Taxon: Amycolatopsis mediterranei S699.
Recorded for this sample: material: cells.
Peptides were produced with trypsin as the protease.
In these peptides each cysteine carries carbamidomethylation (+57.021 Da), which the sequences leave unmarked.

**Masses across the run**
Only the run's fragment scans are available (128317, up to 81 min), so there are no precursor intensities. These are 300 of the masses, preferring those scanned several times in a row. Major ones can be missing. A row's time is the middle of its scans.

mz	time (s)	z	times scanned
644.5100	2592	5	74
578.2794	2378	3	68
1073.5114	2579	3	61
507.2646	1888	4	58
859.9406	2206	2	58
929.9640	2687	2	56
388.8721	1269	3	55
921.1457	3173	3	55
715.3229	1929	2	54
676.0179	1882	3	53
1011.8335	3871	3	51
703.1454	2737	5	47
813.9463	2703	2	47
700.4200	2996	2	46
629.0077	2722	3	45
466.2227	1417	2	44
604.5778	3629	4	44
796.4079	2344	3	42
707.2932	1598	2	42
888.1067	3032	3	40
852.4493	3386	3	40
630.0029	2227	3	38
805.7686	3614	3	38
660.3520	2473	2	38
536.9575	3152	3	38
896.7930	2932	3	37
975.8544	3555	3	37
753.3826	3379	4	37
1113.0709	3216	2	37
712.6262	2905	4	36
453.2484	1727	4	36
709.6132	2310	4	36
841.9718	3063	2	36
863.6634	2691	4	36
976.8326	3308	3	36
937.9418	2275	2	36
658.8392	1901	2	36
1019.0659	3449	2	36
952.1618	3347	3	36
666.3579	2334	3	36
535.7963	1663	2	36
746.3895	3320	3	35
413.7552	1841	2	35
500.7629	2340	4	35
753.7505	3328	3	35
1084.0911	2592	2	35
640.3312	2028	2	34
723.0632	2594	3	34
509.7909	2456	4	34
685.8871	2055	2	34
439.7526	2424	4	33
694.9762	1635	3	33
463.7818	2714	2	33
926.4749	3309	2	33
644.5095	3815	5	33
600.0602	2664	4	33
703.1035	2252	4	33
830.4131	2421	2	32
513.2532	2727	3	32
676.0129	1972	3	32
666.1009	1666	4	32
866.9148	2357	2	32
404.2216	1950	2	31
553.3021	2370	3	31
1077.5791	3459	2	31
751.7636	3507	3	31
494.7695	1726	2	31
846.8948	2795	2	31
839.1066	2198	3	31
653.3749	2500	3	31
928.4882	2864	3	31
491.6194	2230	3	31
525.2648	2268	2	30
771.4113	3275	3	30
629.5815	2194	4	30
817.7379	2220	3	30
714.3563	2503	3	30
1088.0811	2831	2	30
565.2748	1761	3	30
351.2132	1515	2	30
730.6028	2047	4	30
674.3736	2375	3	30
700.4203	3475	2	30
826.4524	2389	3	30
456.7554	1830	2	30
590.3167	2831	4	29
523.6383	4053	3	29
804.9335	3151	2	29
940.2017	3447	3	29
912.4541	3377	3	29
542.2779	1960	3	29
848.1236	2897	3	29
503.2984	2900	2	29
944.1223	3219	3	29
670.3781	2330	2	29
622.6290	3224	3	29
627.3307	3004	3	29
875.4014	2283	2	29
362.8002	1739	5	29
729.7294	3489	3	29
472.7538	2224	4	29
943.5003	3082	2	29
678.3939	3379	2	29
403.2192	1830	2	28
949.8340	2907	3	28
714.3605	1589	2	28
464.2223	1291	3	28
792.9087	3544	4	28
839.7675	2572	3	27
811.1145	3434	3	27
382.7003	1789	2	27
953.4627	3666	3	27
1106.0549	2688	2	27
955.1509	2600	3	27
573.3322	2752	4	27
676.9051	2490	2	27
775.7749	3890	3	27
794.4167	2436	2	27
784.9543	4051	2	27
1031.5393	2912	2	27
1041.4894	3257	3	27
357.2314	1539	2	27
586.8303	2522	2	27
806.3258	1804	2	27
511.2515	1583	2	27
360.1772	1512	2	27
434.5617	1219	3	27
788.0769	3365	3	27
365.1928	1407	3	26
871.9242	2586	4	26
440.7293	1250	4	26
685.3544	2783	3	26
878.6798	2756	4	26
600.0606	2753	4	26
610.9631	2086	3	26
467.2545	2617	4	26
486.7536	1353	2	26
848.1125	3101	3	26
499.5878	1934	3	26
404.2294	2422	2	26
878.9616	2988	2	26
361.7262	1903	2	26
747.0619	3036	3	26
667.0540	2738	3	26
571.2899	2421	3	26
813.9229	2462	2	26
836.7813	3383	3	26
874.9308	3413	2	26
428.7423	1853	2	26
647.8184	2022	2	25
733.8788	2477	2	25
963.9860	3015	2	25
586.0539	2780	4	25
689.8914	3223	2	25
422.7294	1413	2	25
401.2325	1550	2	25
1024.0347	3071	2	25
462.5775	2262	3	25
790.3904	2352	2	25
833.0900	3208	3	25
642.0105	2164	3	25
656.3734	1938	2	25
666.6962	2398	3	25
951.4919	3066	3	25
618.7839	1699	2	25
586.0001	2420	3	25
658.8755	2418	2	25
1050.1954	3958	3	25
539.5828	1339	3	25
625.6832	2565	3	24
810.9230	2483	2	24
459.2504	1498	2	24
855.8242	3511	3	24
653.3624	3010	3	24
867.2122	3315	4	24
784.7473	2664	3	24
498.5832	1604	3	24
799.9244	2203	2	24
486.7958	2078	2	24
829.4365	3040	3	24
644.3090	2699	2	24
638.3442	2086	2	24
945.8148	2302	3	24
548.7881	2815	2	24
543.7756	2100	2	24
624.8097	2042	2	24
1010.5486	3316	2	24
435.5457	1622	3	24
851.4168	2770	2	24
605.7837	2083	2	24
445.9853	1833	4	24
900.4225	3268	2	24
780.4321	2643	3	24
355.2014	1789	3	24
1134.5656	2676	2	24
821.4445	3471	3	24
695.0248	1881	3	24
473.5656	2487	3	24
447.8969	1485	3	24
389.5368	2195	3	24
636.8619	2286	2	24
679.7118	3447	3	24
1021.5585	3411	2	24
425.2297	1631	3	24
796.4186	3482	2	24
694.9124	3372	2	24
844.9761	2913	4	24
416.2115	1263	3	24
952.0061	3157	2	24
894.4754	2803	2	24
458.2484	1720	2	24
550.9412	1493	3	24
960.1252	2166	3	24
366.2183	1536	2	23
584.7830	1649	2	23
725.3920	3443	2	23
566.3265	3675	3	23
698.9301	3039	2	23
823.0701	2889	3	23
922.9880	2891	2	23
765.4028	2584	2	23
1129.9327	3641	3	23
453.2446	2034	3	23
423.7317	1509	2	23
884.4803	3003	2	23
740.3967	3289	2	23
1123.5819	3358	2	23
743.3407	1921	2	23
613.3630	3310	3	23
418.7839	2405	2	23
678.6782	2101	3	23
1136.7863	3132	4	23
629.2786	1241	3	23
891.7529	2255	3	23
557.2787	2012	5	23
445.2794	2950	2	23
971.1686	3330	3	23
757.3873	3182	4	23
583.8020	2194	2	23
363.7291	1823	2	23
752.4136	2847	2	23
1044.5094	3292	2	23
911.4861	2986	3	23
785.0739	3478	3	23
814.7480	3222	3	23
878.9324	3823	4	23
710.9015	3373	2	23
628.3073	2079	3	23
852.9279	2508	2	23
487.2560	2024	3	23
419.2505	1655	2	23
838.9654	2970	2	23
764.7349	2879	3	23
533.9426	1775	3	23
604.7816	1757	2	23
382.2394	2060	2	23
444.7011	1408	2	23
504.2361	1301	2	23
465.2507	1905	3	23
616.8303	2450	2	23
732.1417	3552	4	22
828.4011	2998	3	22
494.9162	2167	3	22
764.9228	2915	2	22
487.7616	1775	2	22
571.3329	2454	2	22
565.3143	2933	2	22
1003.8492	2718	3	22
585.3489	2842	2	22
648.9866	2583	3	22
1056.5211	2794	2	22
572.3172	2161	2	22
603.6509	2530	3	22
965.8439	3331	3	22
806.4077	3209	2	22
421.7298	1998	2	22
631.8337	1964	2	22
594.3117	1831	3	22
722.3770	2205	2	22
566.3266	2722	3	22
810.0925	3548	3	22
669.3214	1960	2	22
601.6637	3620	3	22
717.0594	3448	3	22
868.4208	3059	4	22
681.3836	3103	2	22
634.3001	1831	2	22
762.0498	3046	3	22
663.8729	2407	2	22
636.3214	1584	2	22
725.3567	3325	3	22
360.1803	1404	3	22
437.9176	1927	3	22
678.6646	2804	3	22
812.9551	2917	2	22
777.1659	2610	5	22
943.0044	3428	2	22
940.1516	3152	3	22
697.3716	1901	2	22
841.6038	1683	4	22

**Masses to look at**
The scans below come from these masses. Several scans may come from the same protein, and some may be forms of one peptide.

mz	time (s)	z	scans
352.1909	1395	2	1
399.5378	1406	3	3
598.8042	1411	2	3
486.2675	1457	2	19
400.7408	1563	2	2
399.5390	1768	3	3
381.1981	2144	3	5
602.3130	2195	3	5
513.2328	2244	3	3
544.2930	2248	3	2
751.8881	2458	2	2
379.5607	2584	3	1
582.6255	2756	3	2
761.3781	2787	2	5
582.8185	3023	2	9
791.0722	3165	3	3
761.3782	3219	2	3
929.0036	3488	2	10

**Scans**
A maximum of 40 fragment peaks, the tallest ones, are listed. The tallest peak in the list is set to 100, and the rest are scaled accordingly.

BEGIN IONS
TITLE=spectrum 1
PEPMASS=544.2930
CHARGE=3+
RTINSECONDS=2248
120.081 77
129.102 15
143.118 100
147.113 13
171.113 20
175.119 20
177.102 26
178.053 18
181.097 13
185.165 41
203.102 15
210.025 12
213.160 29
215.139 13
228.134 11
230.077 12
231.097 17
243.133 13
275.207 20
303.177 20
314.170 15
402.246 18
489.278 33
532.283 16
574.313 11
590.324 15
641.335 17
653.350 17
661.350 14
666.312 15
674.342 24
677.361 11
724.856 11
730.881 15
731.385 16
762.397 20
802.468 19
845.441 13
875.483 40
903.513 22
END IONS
Proposed sequence: GIINDSQTGELLDKK (90%)
Source protein: asparagine synthase (glutamine-hydrolyzing) (RAM_11165, A0A9R0U7K8)
Peak identities:
* 147.113 = y1
* 275.207 = y2
* 802.468 = y7
* 903.513 = y8
* 674.342 = y12++
* 730.881 = y13++
* 171.113 = b2
* 129.102 = y1-H2O
* 143.118 = a2
* 731.385 = y13++ iso1

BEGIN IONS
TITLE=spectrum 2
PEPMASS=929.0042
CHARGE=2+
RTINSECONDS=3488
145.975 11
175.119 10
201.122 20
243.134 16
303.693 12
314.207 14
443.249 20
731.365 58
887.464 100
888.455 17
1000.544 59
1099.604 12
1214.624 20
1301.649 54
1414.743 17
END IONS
Proposed sequence: SLLELSDVLGVAQELDR (99%)
Source protein: asparagine synthase (glutamine-hydrolyzing) (RAM_11165, A0A9R0U7K8)
Peak identities:
* 175.119 = y1
* 731.365 = y6
* 887.464 = y8
* 1000.544 = y9
* 1099.604 = y10
* 1214.624 = y11
* 1301.649 = y12
* 1414.743 = y13
* 201.122 = b2
* 314.207 = b3
* 443.249 = b4
* 243.134 = internal LE

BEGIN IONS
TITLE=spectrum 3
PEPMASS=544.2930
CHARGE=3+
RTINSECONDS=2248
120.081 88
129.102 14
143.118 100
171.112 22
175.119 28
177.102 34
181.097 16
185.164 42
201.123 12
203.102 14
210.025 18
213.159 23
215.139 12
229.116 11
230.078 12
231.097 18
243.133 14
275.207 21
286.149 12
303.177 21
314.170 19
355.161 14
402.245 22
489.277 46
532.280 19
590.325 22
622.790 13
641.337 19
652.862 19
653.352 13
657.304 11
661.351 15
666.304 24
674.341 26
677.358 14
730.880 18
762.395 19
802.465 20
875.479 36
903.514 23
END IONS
The same precursor as scan 1 and at about the same time. Recurring here: that scan's b2, y2, y7, y8, y12++ and y13++.
Proposed sequence: GIINDSQTGELLDKK (90%)
Source protein: asparagine synthase (glutamine-hydrolyzing) (RAM_11165, A0A9R0U7K8)
Peak identities:
* 275.207 = y2
* 802.465 = y7
* 903.514 = y8
* 674.341 = y12++
* 730.880 = y13++
* 171.112 = b2
* 129.102 = y1-H2O
* 143.118 = a2

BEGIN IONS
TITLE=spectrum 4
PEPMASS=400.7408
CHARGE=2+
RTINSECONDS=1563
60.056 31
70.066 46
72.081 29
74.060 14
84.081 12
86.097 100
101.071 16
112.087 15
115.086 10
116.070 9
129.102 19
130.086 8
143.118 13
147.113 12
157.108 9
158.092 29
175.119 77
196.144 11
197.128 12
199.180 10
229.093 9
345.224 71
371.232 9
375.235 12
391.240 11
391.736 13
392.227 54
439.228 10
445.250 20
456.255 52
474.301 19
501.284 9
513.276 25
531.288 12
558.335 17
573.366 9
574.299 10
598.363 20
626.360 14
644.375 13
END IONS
Proposed sequence: RLADGLR (80%)
Source protein: Threonine aldolase (RAM_46545, A0A9R0UE97), if the peptide is right
Peak identities:
* 175.119 = y1
* 345.224 = y3
* 531.288 = y5
* 644.375 = y6
* 456.255 = b4
* 513.276 = b5
* 626.360 = b6
* 157.108 = y1-H2O
* 158.092 = y1-NH3
* 439.228 = b4-NH3
* 598.363 = a6
* 391.736 = precursor-H2O++
* 392.227 = precursor-NH3++
* 86.097 = L/I immonium
* 112.087 = R-NH3 immonium

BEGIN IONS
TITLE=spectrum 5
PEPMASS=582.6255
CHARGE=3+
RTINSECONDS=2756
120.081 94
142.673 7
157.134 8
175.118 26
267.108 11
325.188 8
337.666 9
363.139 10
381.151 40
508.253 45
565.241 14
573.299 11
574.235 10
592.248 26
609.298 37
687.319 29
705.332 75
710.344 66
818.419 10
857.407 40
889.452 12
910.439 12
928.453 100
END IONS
Proposed sequence: EHNPNLIAFTTGFER (99%)
Source protein: asparagine synthase (glutamine-hydrolyzing) (RAM_11165, A0A9R0U7K8)
Peak identities:
* 175.118 = y1
* 508.253 = y4
* 609.298 = y5
* 710.344 = y6
* 857.407 = y7
* 928.453 = y8
* 267.108 = b2
* 381.151 = b3
* 592.248 = b5
* 705.332 = b6
* 818.419 = b7
* 889.452 = b8
* 910.439 = y8-H2O
* 363.139 = b3-H2O
* 574.235 = b5-H2O
* 687.319 = b6-H2O
* 325.188 = internal PNL
* 120.081 = F immonium

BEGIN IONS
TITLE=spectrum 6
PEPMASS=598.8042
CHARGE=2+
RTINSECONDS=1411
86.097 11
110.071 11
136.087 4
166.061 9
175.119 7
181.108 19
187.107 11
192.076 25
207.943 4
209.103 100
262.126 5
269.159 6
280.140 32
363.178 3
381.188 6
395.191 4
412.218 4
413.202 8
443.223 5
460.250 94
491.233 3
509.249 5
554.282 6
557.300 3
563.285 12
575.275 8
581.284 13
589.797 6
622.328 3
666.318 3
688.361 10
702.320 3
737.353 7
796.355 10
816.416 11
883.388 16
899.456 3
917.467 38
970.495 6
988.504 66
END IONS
Proposed sequence: AHATQIDPTSR (99%)
Source protein: Mycothiol S-conjugate amidase (mca, A0A9R0P5X4)
Peak identities:
* 175.119 = y1
* 460.250 = y4
* 575.275 = y5
* 688.361 = y6
* 816.416 = y7
* 917.467 = y8
* 988.504 = y9
* 563.285 = y10++
* 209.103 = b2
* 280.140 = b3
* 381.188 = b4
* 509.249 = b5
* 622.328 = b6
* 737.353 = b7
* 443.223 = y4-NH3
* 899.456 = y8-H2O
* 970.495 = y9-H2O
* 554.282 = y10-H2O++
* 262.126 = b3-H2O
* 363.178 = b4-H2O
* 491.233 = b5-H2O
* 181.108 = a2
* 589.797 = precursor-H2O++
* 86.097 = L/I immonium
* 110.071 = H immonium

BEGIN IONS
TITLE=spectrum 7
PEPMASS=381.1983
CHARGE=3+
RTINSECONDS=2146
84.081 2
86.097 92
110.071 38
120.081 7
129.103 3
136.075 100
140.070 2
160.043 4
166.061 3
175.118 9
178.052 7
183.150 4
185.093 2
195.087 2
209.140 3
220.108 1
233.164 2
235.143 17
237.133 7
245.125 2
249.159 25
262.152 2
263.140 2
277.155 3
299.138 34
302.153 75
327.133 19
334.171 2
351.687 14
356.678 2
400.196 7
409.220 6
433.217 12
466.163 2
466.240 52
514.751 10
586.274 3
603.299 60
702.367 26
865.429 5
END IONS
Proposed sequence: LYYVHGFSR (99%)
Source protein: Mycothiol S-conjugate amidase (mca, A0A9R0P5X4)
Peak identities:
* 175.118 = y1
* 262.152 = y2
* 409.220 = y3
* 466.240 = y4
* 603.299 = y5
* 302.153 = y5++
* 702.367 = y6
* 351.687 = y6++
* 865.429 = y7
* 433.217 = y7++
* 514.751 = y8++
* 277.155 = b2
* 245.125 = y2-NH3
* 586.274 = y5-NH3
* 249.159 = a2
* 195.087 = internal HG
* 209.140 = internal VH-CO
* 235.143 = internal YV-CO
* 237.133 = internal VH
* 263.140 = internal YV
* 299.138 = internal YY-CO
* 327.133 = internal YY
* 400.196 = internal YVH
* 86.097 = L/I immonium
* 110.071 = H immonium
* 120.081 = F immonium
* 136.075 = Y immonium

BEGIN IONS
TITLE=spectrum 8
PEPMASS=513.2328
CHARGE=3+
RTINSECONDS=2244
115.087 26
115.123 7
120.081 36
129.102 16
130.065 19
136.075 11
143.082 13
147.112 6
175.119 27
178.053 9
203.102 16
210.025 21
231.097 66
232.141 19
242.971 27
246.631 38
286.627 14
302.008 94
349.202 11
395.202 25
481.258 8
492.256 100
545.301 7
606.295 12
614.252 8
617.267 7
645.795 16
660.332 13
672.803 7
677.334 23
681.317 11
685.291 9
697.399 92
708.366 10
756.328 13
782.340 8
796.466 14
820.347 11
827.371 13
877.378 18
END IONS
Proposed sequence: no reliable match

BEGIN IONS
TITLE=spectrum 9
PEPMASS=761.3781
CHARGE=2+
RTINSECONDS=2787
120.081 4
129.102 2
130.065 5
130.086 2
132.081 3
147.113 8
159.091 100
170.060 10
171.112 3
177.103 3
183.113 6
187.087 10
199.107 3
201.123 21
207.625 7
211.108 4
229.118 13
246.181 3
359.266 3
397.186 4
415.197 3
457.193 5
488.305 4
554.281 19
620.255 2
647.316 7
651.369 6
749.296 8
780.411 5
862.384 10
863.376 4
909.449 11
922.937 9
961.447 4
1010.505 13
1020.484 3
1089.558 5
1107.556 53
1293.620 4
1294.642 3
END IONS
Proposed sequence: EVWPTEEYELVK (99%)
Source protein: Mycothiol S-conjugate amidase (mca, A0A9R0P5X4)
Peak identities:
* 147.113 = y1
* 246.181 = y2
* 359.266 = y3
* 488.305 = y4
* 651.369 = y5
* 780.411 = y6
* 909.449 = y7
* 1010.505 = y8
* 1107.556 = y9
* 554.281 = y9++
* 1293.620 = y10
* 647.316 = y10++
* 229.118 = b2
* 415.197 = b3
* 129.102 = y1-H2O
* 130.086 = y1-NH3
* 1089.558 = y9-H2O
* 211.108 = b2-H2O
* 397.186 = b3-H2O
* 201.123 = a2
* 171.112 = internal PT-CO
* 199.107 = internal PT
* 457.193 = internal PTEE
* 620.255 = internal PTEEY
* 749.296 = internal PTEEYE
* 159.091 = W immonium

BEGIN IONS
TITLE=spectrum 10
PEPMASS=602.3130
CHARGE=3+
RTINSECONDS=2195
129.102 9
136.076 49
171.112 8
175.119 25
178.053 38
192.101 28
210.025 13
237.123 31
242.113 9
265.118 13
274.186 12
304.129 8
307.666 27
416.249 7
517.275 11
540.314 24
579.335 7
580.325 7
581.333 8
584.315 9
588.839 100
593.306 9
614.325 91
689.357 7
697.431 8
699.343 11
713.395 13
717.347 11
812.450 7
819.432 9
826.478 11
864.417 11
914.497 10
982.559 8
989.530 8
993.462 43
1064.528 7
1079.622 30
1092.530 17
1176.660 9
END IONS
Proposed sequence: RVESGTSFEVVPGGEVR (99%)
Source protein: asparagine synthase (glutamine-hydrolyzing) (RAM_11165, A0A9R0U7K8)
Peak identities:
* 175.119 = y1
* 274.186 = y2
* 517.275 = y5
* 614.325 = y6
* 307.666 = y6++
* 713.395 = y7
* 812.450 = y8
* 717.347 = b7
* 864.417 = b8
* 993.462 = b9
* 1092.530 = b10
* 699.343 = b7-H2O
* 689.357 = a7

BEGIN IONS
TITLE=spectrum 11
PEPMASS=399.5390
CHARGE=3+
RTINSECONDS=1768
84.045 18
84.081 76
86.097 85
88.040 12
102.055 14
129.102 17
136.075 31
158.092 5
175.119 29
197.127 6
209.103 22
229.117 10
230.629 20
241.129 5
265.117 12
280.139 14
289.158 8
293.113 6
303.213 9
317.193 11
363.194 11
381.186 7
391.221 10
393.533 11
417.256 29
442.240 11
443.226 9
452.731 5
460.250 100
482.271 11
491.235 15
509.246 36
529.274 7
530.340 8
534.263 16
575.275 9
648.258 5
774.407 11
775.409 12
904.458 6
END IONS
The same neutral mass as scan 6, in a different charge state, but 6 min later. Shared peaks include that scan's b2, b3, b4, b5, y1, y4 and y5.
Proposed sequence: AHATQIDPTSR (99%)
Source protein: Mycothiol S-conjugate amidase (mca, A0A9R0P5X4)
Peak identities:
* 175.119 = y1
* 363.194 = y3
* 460.250 = y4
* 230.629 = y4++
* 575.275 = y5
* 209.103 = b2
* 280.139 = b3
* 381.186 = b4
* 509.246 = b5
* 158.092 = y1-NH3
* 442.240 = y4-H2O
* 443.226 = y4-NH3
* 491.235 = b5-H2O
* 393.533 = precursor-H2O+++
* 229.117 = internal ID
* 84.045 = Q-NH3 immonium
* 86.097 = L/I immonium
* 88.040 = D immonium

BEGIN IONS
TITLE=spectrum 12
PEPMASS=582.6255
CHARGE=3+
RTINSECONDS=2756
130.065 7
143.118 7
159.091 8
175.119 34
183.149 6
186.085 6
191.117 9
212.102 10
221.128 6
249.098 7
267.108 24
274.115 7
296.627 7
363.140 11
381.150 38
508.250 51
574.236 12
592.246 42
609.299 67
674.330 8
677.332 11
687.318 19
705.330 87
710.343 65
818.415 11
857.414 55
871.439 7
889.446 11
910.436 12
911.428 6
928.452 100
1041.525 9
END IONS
The same precursor as scan 5 and at about the same time. Shared peaks include that scan's b7, b8, y1, y4, y5, y6, y7 and y8.
Proposed sequence: EHNPNLIAFTTGFER (99%)
Source protein: asparagine synthase (glutamine-hydrolyzing) (RAM_11165, A0A9R0U7K8)
Peak identities:
* 175.119 = y1
* 508.250 = y4
* 609.299 = y5
* 710.343 = y6
* 857.414 = y7
* 928.452 = y8
* 1041.525 = y9
* 267.108 = b2
* 381.150 = b3
* 592.246 = b5
* 296.627 = b5++
* 705.330 = b6
* 818.415 = b7
* 889.446 = b8
* 910.436 = y8-H2O
* 911.428 = y8-NH3
* 249.098 = b2-H2O
* 363.140 = b3-H2O
* 574.236 = b5-H2O
* 687.318 = b6-H2O
* 871.439 = b8-H2O
* 677.332 = a6
* 212.102 = internal NP

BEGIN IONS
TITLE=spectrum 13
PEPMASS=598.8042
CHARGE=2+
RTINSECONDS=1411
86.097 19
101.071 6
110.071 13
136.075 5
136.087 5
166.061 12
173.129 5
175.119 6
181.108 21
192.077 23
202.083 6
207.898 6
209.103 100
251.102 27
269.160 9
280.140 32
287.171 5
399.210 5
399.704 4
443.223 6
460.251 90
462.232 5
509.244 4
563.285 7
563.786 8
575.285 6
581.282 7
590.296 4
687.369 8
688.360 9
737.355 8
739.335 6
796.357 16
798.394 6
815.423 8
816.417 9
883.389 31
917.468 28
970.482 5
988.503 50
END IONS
Same precursor as scan 6 and at about the same time. Shared peaks include that scan's b7, y1, y4, y6, y7, y8, y9 and y10++.
Proposed sequence: AHATQIDPTSR (99%)
Source protein: Mycothiol S-conjugate amidase (mca, A0A9R0P5X4)
Peak identities:
* 175.119 = y1
* 460.251 = y4
* 688.360 = y6
* 816.417 = y7
* 917.468 = y8
* 988.503 = y9
* 563.285 = y10++
* 209.103 = b2
* 280.140 = b3
* 509.244 = b5
* 737.355 = b7
* 443.223 = y4-NH3
* 399.704 = y7-H2O++
* 181.108 = a2
* 590.296 = precursor-NH3++
* 86.097 = L/I immonium
* 101.071 = Q immonium
* 110.071 = H immonium
* 563.786 = y10++ iso1
Probable second peptide in the scan: GGSISGGGYGSGGGK [z=2] - b3 202.083, y6 462.232, y9 739.335, y10 796.357, y11 883.389

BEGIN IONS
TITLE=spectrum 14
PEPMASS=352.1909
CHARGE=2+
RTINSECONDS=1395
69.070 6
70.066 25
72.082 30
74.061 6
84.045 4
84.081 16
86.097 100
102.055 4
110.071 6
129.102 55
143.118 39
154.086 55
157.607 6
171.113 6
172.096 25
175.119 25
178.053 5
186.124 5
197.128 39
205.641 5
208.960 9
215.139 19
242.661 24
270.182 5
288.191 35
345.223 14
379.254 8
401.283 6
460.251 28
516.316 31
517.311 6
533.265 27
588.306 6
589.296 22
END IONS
Proposed sequence: unassigned

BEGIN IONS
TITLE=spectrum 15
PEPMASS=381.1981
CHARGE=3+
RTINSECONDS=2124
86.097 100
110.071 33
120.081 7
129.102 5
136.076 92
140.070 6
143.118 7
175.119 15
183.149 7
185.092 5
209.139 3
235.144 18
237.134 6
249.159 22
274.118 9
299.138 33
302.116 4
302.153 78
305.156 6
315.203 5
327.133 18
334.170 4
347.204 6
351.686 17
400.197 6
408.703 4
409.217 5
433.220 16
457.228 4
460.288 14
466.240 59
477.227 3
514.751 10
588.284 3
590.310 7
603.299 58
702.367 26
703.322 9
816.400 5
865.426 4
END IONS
The same precursor as scan 7 and at about the same time. Recurring here: that scan's y4, y5, y5++, y6, y6++, y7, y7++ and y8++.
Proposed sequence: LYYVHGFSR (99%)
Source protein: Mycothiol S-conjugate amidase (mca, A0A9R0P5X4)
Peak identities:
* 175.119 = y1
* 409.217 = y3
* 466.240 = y4
* 603.299 = y5
* 302.153 = y5++
* 702.367 = y6
* 351.686 = y6++
* 865.426 = y7
* 433.220 = y7++
* 514.751 = y8++
* 249.159 = a2
* 209.139 = internal VH-CO
* 237.134 = internal VH
* 299.138 = internal YY-CO
* 327.133 = internal YY
* 400.197 = internal YVH
* 86.097 = L/I immonium
* 110.071 = H immonium
* 120.081 = F immonium
* 136.076 = Y immonium

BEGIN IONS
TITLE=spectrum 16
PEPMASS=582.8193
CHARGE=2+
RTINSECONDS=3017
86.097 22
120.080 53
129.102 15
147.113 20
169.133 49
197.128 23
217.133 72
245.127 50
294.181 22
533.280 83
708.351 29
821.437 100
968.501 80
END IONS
Proposed sequence: VPFLDAEVFK (99%)
Source protein: asparagine synthase (glutamine-hydrolyzing) (RAM_11165, A0A9R0U7K8)
Peak identities:
* 147.113 = y1
* 294.181 = y2
* 708.351 = y6
* 821.437 = y7
* 968.501 = y8
* 533.280 = y9++
* 197.128 = b2
* 129.102 = y1-H2O
* 169.133 = a2
* 217.133 = internal PF-CO
* 245.127 = internal PF
* 86.097 = L/I immonium
* 120.080 = F immonium

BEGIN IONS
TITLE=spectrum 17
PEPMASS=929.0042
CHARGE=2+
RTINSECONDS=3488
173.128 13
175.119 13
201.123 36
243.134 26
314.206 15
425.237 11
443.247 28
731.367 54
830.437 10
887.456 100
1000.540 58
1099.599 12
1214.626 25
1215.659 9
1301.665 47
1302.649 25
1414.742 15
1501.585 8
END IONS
Same precursor as scan 2 and at about the same time. Recurring here: scan 2's y1, y6, y8, y9, y10, y11, y12 and y13.
Proposed sequence: SLLELSDVLGVAQELDR (99%)
Source protein: asparagine synthase (glutamine-hydrolyzing) (RAM_11165, A0A9R0U7K8)
Peak identities:
* 175.119 = y1
* 731.367 = y6
* 830.437 = y7
* 887.456 = y8
* 1000.540 = y9
* 1099.599 = y10
* 1214.626 = y11
* 1301.665 = y12
* 1414.742 = y13
* 201.123 = b2
* 314.206 = b3
* 443.247 = b4
* 425.237 = b4-H2O
* 173.128 = a2
* 243.134 = internal LE

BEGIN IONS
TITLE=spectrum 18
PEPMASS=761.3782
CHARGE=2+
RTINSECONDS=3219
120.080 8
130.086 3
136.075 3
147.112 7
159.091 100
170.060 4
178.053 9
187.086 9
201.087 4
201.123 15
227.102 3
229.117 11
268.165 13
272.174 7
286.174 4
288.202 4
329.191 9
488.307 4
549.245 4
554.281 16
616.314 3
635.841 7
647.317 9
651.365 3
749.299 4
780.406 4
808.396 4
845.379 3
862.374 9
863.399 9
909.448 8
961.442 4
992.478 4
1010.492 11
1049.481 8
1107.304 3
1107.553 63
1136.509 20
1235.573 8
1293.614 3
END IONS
Same precursor as scan 9, but 7 min later. Shared peaks include scan 9's y5, y6, y7, y8, y9, y9++, y10 and y10++.
Proposed sequence: EVWPTEEYELVK (99%)
Source protein: Mycothiol S-conjugate amidase (mca, A0A9R0P5X4)
Peak identities:
* 147.112 = y1
* 488.307 = y4
* 651.365 = y5
* 780.406 = y6
* 909.448 = y7
* 1010.492 = y8
* 1107.553 = y9
* 554.281 = y9++
* 1293.614 = y10
* 647.317 = y10++
* 229.117 = b2
* 130.086 = y1-NH3
* 992.478 = y8-H2O
* 201.123 = a2
* 136.075 = Y immonium
* 159.091 = W immonium

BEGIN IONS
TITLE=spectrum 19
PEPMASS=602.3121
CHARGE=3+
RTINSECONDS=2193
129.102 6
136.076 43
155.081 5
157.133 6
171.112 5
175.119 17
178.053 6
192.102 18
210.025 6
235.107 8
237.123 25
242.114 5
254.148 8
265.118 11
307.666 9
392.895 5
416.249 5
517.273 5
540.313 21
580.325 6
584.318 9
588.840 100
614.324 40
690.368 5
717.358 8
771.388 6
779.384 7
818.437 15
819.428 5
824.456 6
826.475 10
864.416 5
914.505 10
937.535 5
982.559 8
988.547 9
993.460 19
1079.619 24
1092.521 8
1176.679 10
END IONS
Same precursor as scan 10 and at about the same time. Shared peaks include scan 10's b7, b8, b9, b10, y1, y5, y6 and y6++.
Proposed sequence: RVESGTSFEVVPGGEVR (90%)
Source protein: asparagine synthase (glutamine-hydrolyzing) (RAM_11165, A0A9R0U7K8)
Peak identities:
* 175.119 = y1
* 517.273 = y5
* 614.324 = y6
* 307.666 = y6++
* 717.358 = b7
* 864.416 = b8
* 993.460 = b9
* 1092.521 = b10
* 254.148 = internal VPG

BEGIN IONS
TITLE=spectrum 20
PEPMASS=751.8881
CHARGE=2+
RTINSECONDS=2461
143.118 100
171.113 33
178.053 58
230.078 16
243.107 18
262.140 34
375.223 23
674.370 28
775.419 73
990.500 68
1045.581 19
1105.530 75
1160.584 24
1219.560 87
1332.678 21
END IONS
Against scan 1, the neutral mass is about 128.10 Da lighter. Shared peaks include that scan's b2. Moved by the same mass: scan 1's y7 to 674.370 (y6 here), y8 to 775.419 (y7 here).
Proposed sequence: GIINDSQTGELLDK (99%)
Source protein: asparagine synthase (glutamine-hydrolyzing) (RAM_11165, A0A9R0U7K8)
Peak identities:
* 262.140 = y2
* 375.223 = y3
* 674.370 = y6
* 775.419 = y7
* 990.500 = y9
* 1105.530 = y10
* 1219.560 = y11
* 1332.678 = y12
* 171.113 = b2
* 143.118 = a2
* 230.078 = internal ND

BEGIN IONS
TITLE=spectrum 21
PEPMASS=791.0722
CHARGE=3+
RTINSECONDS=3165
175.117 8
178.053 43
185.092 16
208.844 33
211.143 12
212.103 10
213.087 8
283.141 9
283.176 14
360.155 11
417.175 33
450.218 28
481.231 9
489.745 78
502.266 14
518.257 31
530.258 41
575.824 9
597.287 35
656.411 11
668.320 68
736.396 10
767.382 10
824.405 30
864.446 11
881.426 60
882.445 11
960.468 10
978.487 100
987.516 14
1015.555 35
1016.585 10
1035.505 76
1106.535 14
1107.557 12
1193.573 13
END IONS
Proposed sequence: DPFGIKPLFYSAGPGGVAFSSEK (99%)
Source protein: asparagine synthase (glutamine-hydrolyzing) (RAM_11165, A0A9R0U7K8)
Peak identities:
* 450.218 = y4
* 597.287 = y5
* 668.320 = y6
* 767.382 = y7
* 824.405 = y8
* 881.426 = y9
* 978.487 = y10
* 489.745 = y10++
* 1035.505 = y11
* 518.257 = y11++
* 1106.535 = y12
* 1193.573 = y13
* 213.087 = b2
* 360.155 = b3
* 417.175 = b4
* 530.258 = b5
* 1015.555 = b9
* 960.468 = y10-H2O
* 481.231 = y10-NH3++
* 185.092 = a2
* 502.266 = a5
* 211.143 = internal PL
* 212.103 = internal GPG
* 283.141 = internal AGPG

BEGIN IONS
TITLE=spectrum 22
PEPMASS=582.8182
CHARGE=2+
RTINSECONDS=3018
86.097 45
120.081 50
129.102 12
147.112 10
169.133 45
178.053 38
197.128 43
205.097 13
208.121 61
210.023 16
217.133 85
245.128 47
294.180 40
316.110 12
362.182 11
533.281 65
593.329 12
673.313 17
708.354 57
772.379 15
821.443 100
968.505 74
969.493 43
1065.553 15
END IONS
Same precursor as scan 16 and at about the same time. Recurring here: scan 16's b2, y1, y2, y6, y7, y8 and y9++.
Proposed sequence: VPFLDAEVFK (99%)
Source protein: asparagine synthase (glutamine-hydrolyzing) (RAM_11165, A0A9R0U7K8)
Peak identities:
* 147.112 = y1
* 294.180 = y2
* 593.329 = y5
* 708.354 = y6
* 821.443 = y7
* 968.505 = y8
* 1065.553 = y9
* 533.281 = y9++
* 197.128 = b2
* 772.379 = b7
* 129.102 = y1-H2O
* 169.133 = a2
* 217.133 = internal PF-CO
* 245.128 = internal PF
* 673.313 = internal PFLDAE
* 86.097 = L/I immonium
* 120.081 = F immonium

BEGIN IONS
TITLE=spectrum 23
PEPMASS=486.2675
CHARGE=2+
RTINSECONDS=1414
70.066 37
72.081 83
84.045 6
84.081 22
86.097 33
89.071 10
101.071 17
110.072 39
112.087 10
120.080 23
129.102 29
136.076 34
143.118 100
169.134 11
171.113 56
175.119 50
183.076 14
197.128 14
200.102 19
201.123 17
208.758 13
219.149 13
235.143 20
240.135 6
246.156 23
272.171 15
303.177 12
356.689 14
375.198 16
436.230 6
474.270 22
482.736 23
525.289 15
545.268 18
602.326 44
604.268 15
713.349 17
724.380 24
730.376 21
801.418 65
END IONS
Proposed sequence: AVAQQVEAR (99%)
Source protein: DUF218 domain-containing protein (RAM_33860, A0A9R0P2V9)
Peak identities:
* 175.119 = y1
* 246.156 = y2
* 375.198 = y3
* 474.270 = y4
* 602.326 = y5
* 801.418 = y7
* 171.113 = b2
* 356.689 = y6-H2O++
* 143.118 = a2
* 200.102 = internal AQ
* 72.081 = V immonium
* 84.045 = E-H2O immonium
* 101.071 = Q immonium
* 112.087 = R-NH3 immonium

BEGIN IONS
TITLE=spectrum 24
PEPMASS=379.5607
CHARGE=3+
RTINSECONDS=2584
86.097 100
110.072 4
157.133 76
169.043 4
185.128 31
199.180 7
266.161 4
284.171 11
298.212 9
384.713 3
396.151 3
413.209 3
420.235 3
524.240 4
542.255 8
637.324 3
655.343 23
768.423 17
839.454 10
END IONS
Proposed sequence: AILALLEEHK (99%)
Source protein: asparagine synthase (glutamine-hydrolyzing) (RAM_11165, A0A9R0U7K8)
Peak identities:
* 284.171 = y2
* 413.209 = y3
* 542.255 = y4
* 655.343 = y5
* 768.423 = y6
* 384.713 = y6++
* 839.454 = y7
* 420.235 = y7++
* 185.128 = b2
* 298.212 = b3
* 266.161 = y2-H2O
* 524.240 = y4-H2O
* 637.324 = y5-H2O
* 157.133 = a2
* 396.151 = internal EEH
* 86.097 = L/I immonium
* 110.072 = H immonium

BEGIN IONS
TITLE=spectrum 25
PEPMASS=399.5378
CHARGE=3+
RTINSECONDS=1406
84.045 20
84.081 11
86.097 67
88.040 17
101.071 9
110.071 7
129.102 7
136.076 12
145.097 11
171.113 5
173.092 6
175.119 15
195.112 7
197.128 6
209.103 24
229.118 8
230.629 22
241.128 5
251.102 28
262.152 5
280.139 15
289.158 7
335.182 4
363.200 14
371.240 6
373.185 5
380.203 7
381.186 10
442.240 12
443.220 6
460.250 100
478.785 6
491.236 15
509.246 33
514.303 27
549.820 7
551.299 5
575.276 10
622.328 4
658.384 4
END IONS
The same neutral mass as scan 6, in a different charge state and at about the same time. Recurring here: scan 6's b2, b3, b4, b5, b6, y1, y4 and y5.
Proposed sequence: AHATQIDPTSR (99%)
Source protein: Mycothiol S-conjugate amidase (mca, A0A9R0P5X4)
Peak identities:
* 175.119 = y1
* 262.152 = y2
* 363.200 = y3
* 460.250 = y4
* 230.629 = y4++
* 575.276 = y5
* 209.103 = b2
* 280.139 = b3
* 381.186 = b4
* 509.246 = b5
* 622.328 = b6
* 442.240 = y4-H2O
* 443.220 = y4-NH3
* 491.236 = b5-H2O
* 145.097 = internal AT-CO
* 173.092 = internal AT
* 229.118 = internal ID
* 84.045 = Q-NH3 immonium
* 86.097 = L/I immonium
* 88.040 = D immonium
* 101.071 = Q immonium
* 110.071 = H immonium

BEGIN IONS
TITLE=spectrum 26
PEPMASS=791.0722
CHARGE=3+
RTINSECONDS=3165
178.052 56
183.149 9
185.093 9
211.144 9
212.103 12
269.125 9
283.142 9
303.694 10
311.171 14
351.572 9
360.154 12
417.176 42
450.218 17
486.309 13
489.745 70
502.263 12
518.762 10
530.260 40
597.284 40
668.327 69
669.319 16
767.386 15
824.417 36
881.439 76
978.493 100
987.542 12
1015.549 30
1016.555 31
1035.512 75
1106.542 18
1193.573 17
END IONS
The same precursor as scan 21 and at about the same time. The peaks in common include that scan's y7, y8, y9, y10, y10++, y11, y12 and y13.
Proposed sequence: DPFGIKPLFYSAGPGGVAFSSEK (99%)
Source protein: asparagine synthase (glutamine-hydrolyzing) (RAM_11165, A0A9R0U7K8)
Peak identities:
* 450.218 = y4
* 597.284 = y5
* 668.327 = y6
* 767.386 = y7
* 824.417 = y8
* 881.439 = y9
* 978.493 = y10
* 489.745 = y10++
* 1035.512 = y11
* 1106.542 = y12
* 1193.573 = y13
* 360.154 = b3
* 417.176 = b4
* 530.260 = b5
* 1015.549 = b9
* 185.093 = a2
* 502.263 = a5
* 183.149 = internal PL-CO
* 211.144 = internal PL
* 212.103 = internal GPG
* 269.125 = internal GPGG
* 311.171 = internal PGGV
* 486.309 = internal KPLF
* 1016.555 = b9 iso1

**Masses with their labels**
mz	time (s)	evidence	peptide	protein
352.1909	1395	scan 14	not assigned	-
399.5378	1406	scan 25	AHATQIDPTSR	mca
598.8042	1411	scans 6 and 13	AHATQIDPTSR	mca
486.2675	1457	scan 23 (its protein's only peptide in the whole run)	AVAQQVEAR	DUF218 domain-containing protein (A0A9R0P2V9) (rests on one peptide)
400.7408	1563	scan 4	RLADGLR (uncertain)	Threonine aldolase (A0A9R0UE97), if the peptide is right
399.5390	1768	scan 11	AHATQIDPTSR	mca
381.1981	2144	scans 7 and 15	LYYVHGFSR	mca
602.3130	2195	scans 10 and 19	RVESGTSFEVVPGGEVR	asparagine synthase (glutamine-hydrolyzing) (A0A9R0U7K8)
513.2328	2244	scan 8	not assigned	-
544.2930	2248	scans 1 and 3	GIINDSQTGELLDKK	asparagine synthase (glutamine-hydrolyzing) (A0A9R0U7K8)
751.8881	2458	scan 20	GIINDSQTGELLDK	asparagine synthase (glutamine-hydrolyzing) (A0A9R0U7K8)
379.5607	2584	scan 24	AILALLEEHK	asparagine synthase (glutamine-hydrolyzing) (A0A9R0U7K8)
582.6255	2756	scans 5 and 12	EHNPNLIAFTTGFER	asparagine synthase (glutamine-hydrolyzing) (A0A9R0U7K8)
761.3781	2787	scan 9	EVWPTEEYELVK	mca
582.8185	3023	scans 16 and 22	VPFLDAEVFK	asparagine synthase (glutamine-hydrolyzing) (A0A9R0U7K8)
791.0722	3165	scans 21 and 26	DPFGIKPLFYSAGPGGVAFSSEK	asparagine synthase (glutamine-hydrolyzing) (A0A9R0U7K8)
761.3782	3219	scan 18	EVWPTEEYELVK	mca
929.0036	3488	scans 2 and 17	SLLELSDVLGVAQELDR	asparagine synthase (glutamine-hydrolyzing) (A0A9R0U7K8)

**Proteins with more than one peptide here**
- Scans 1, 2, 3, 5, 10, 12, 16, 17, 19, 20, 21, 22, 24 and 26: 8 peptides of asparagine synthase (glutamine-hydrolyzing) (RAM_11165, A0A9R0U7K8). These scans cover residues 146-168, 170-186, 210-226, 292-306, 512-521 and 579-603 of its 644 residues.
- Scans 6, 7, 9, 11, 13, 15, 18 and 25: 3 peptides of Mycothiol S-conjugate amidase (mca, A0A9R0P5X4). These scans cover residues 185-193, 249-259 and 270-281 of its 306 residues.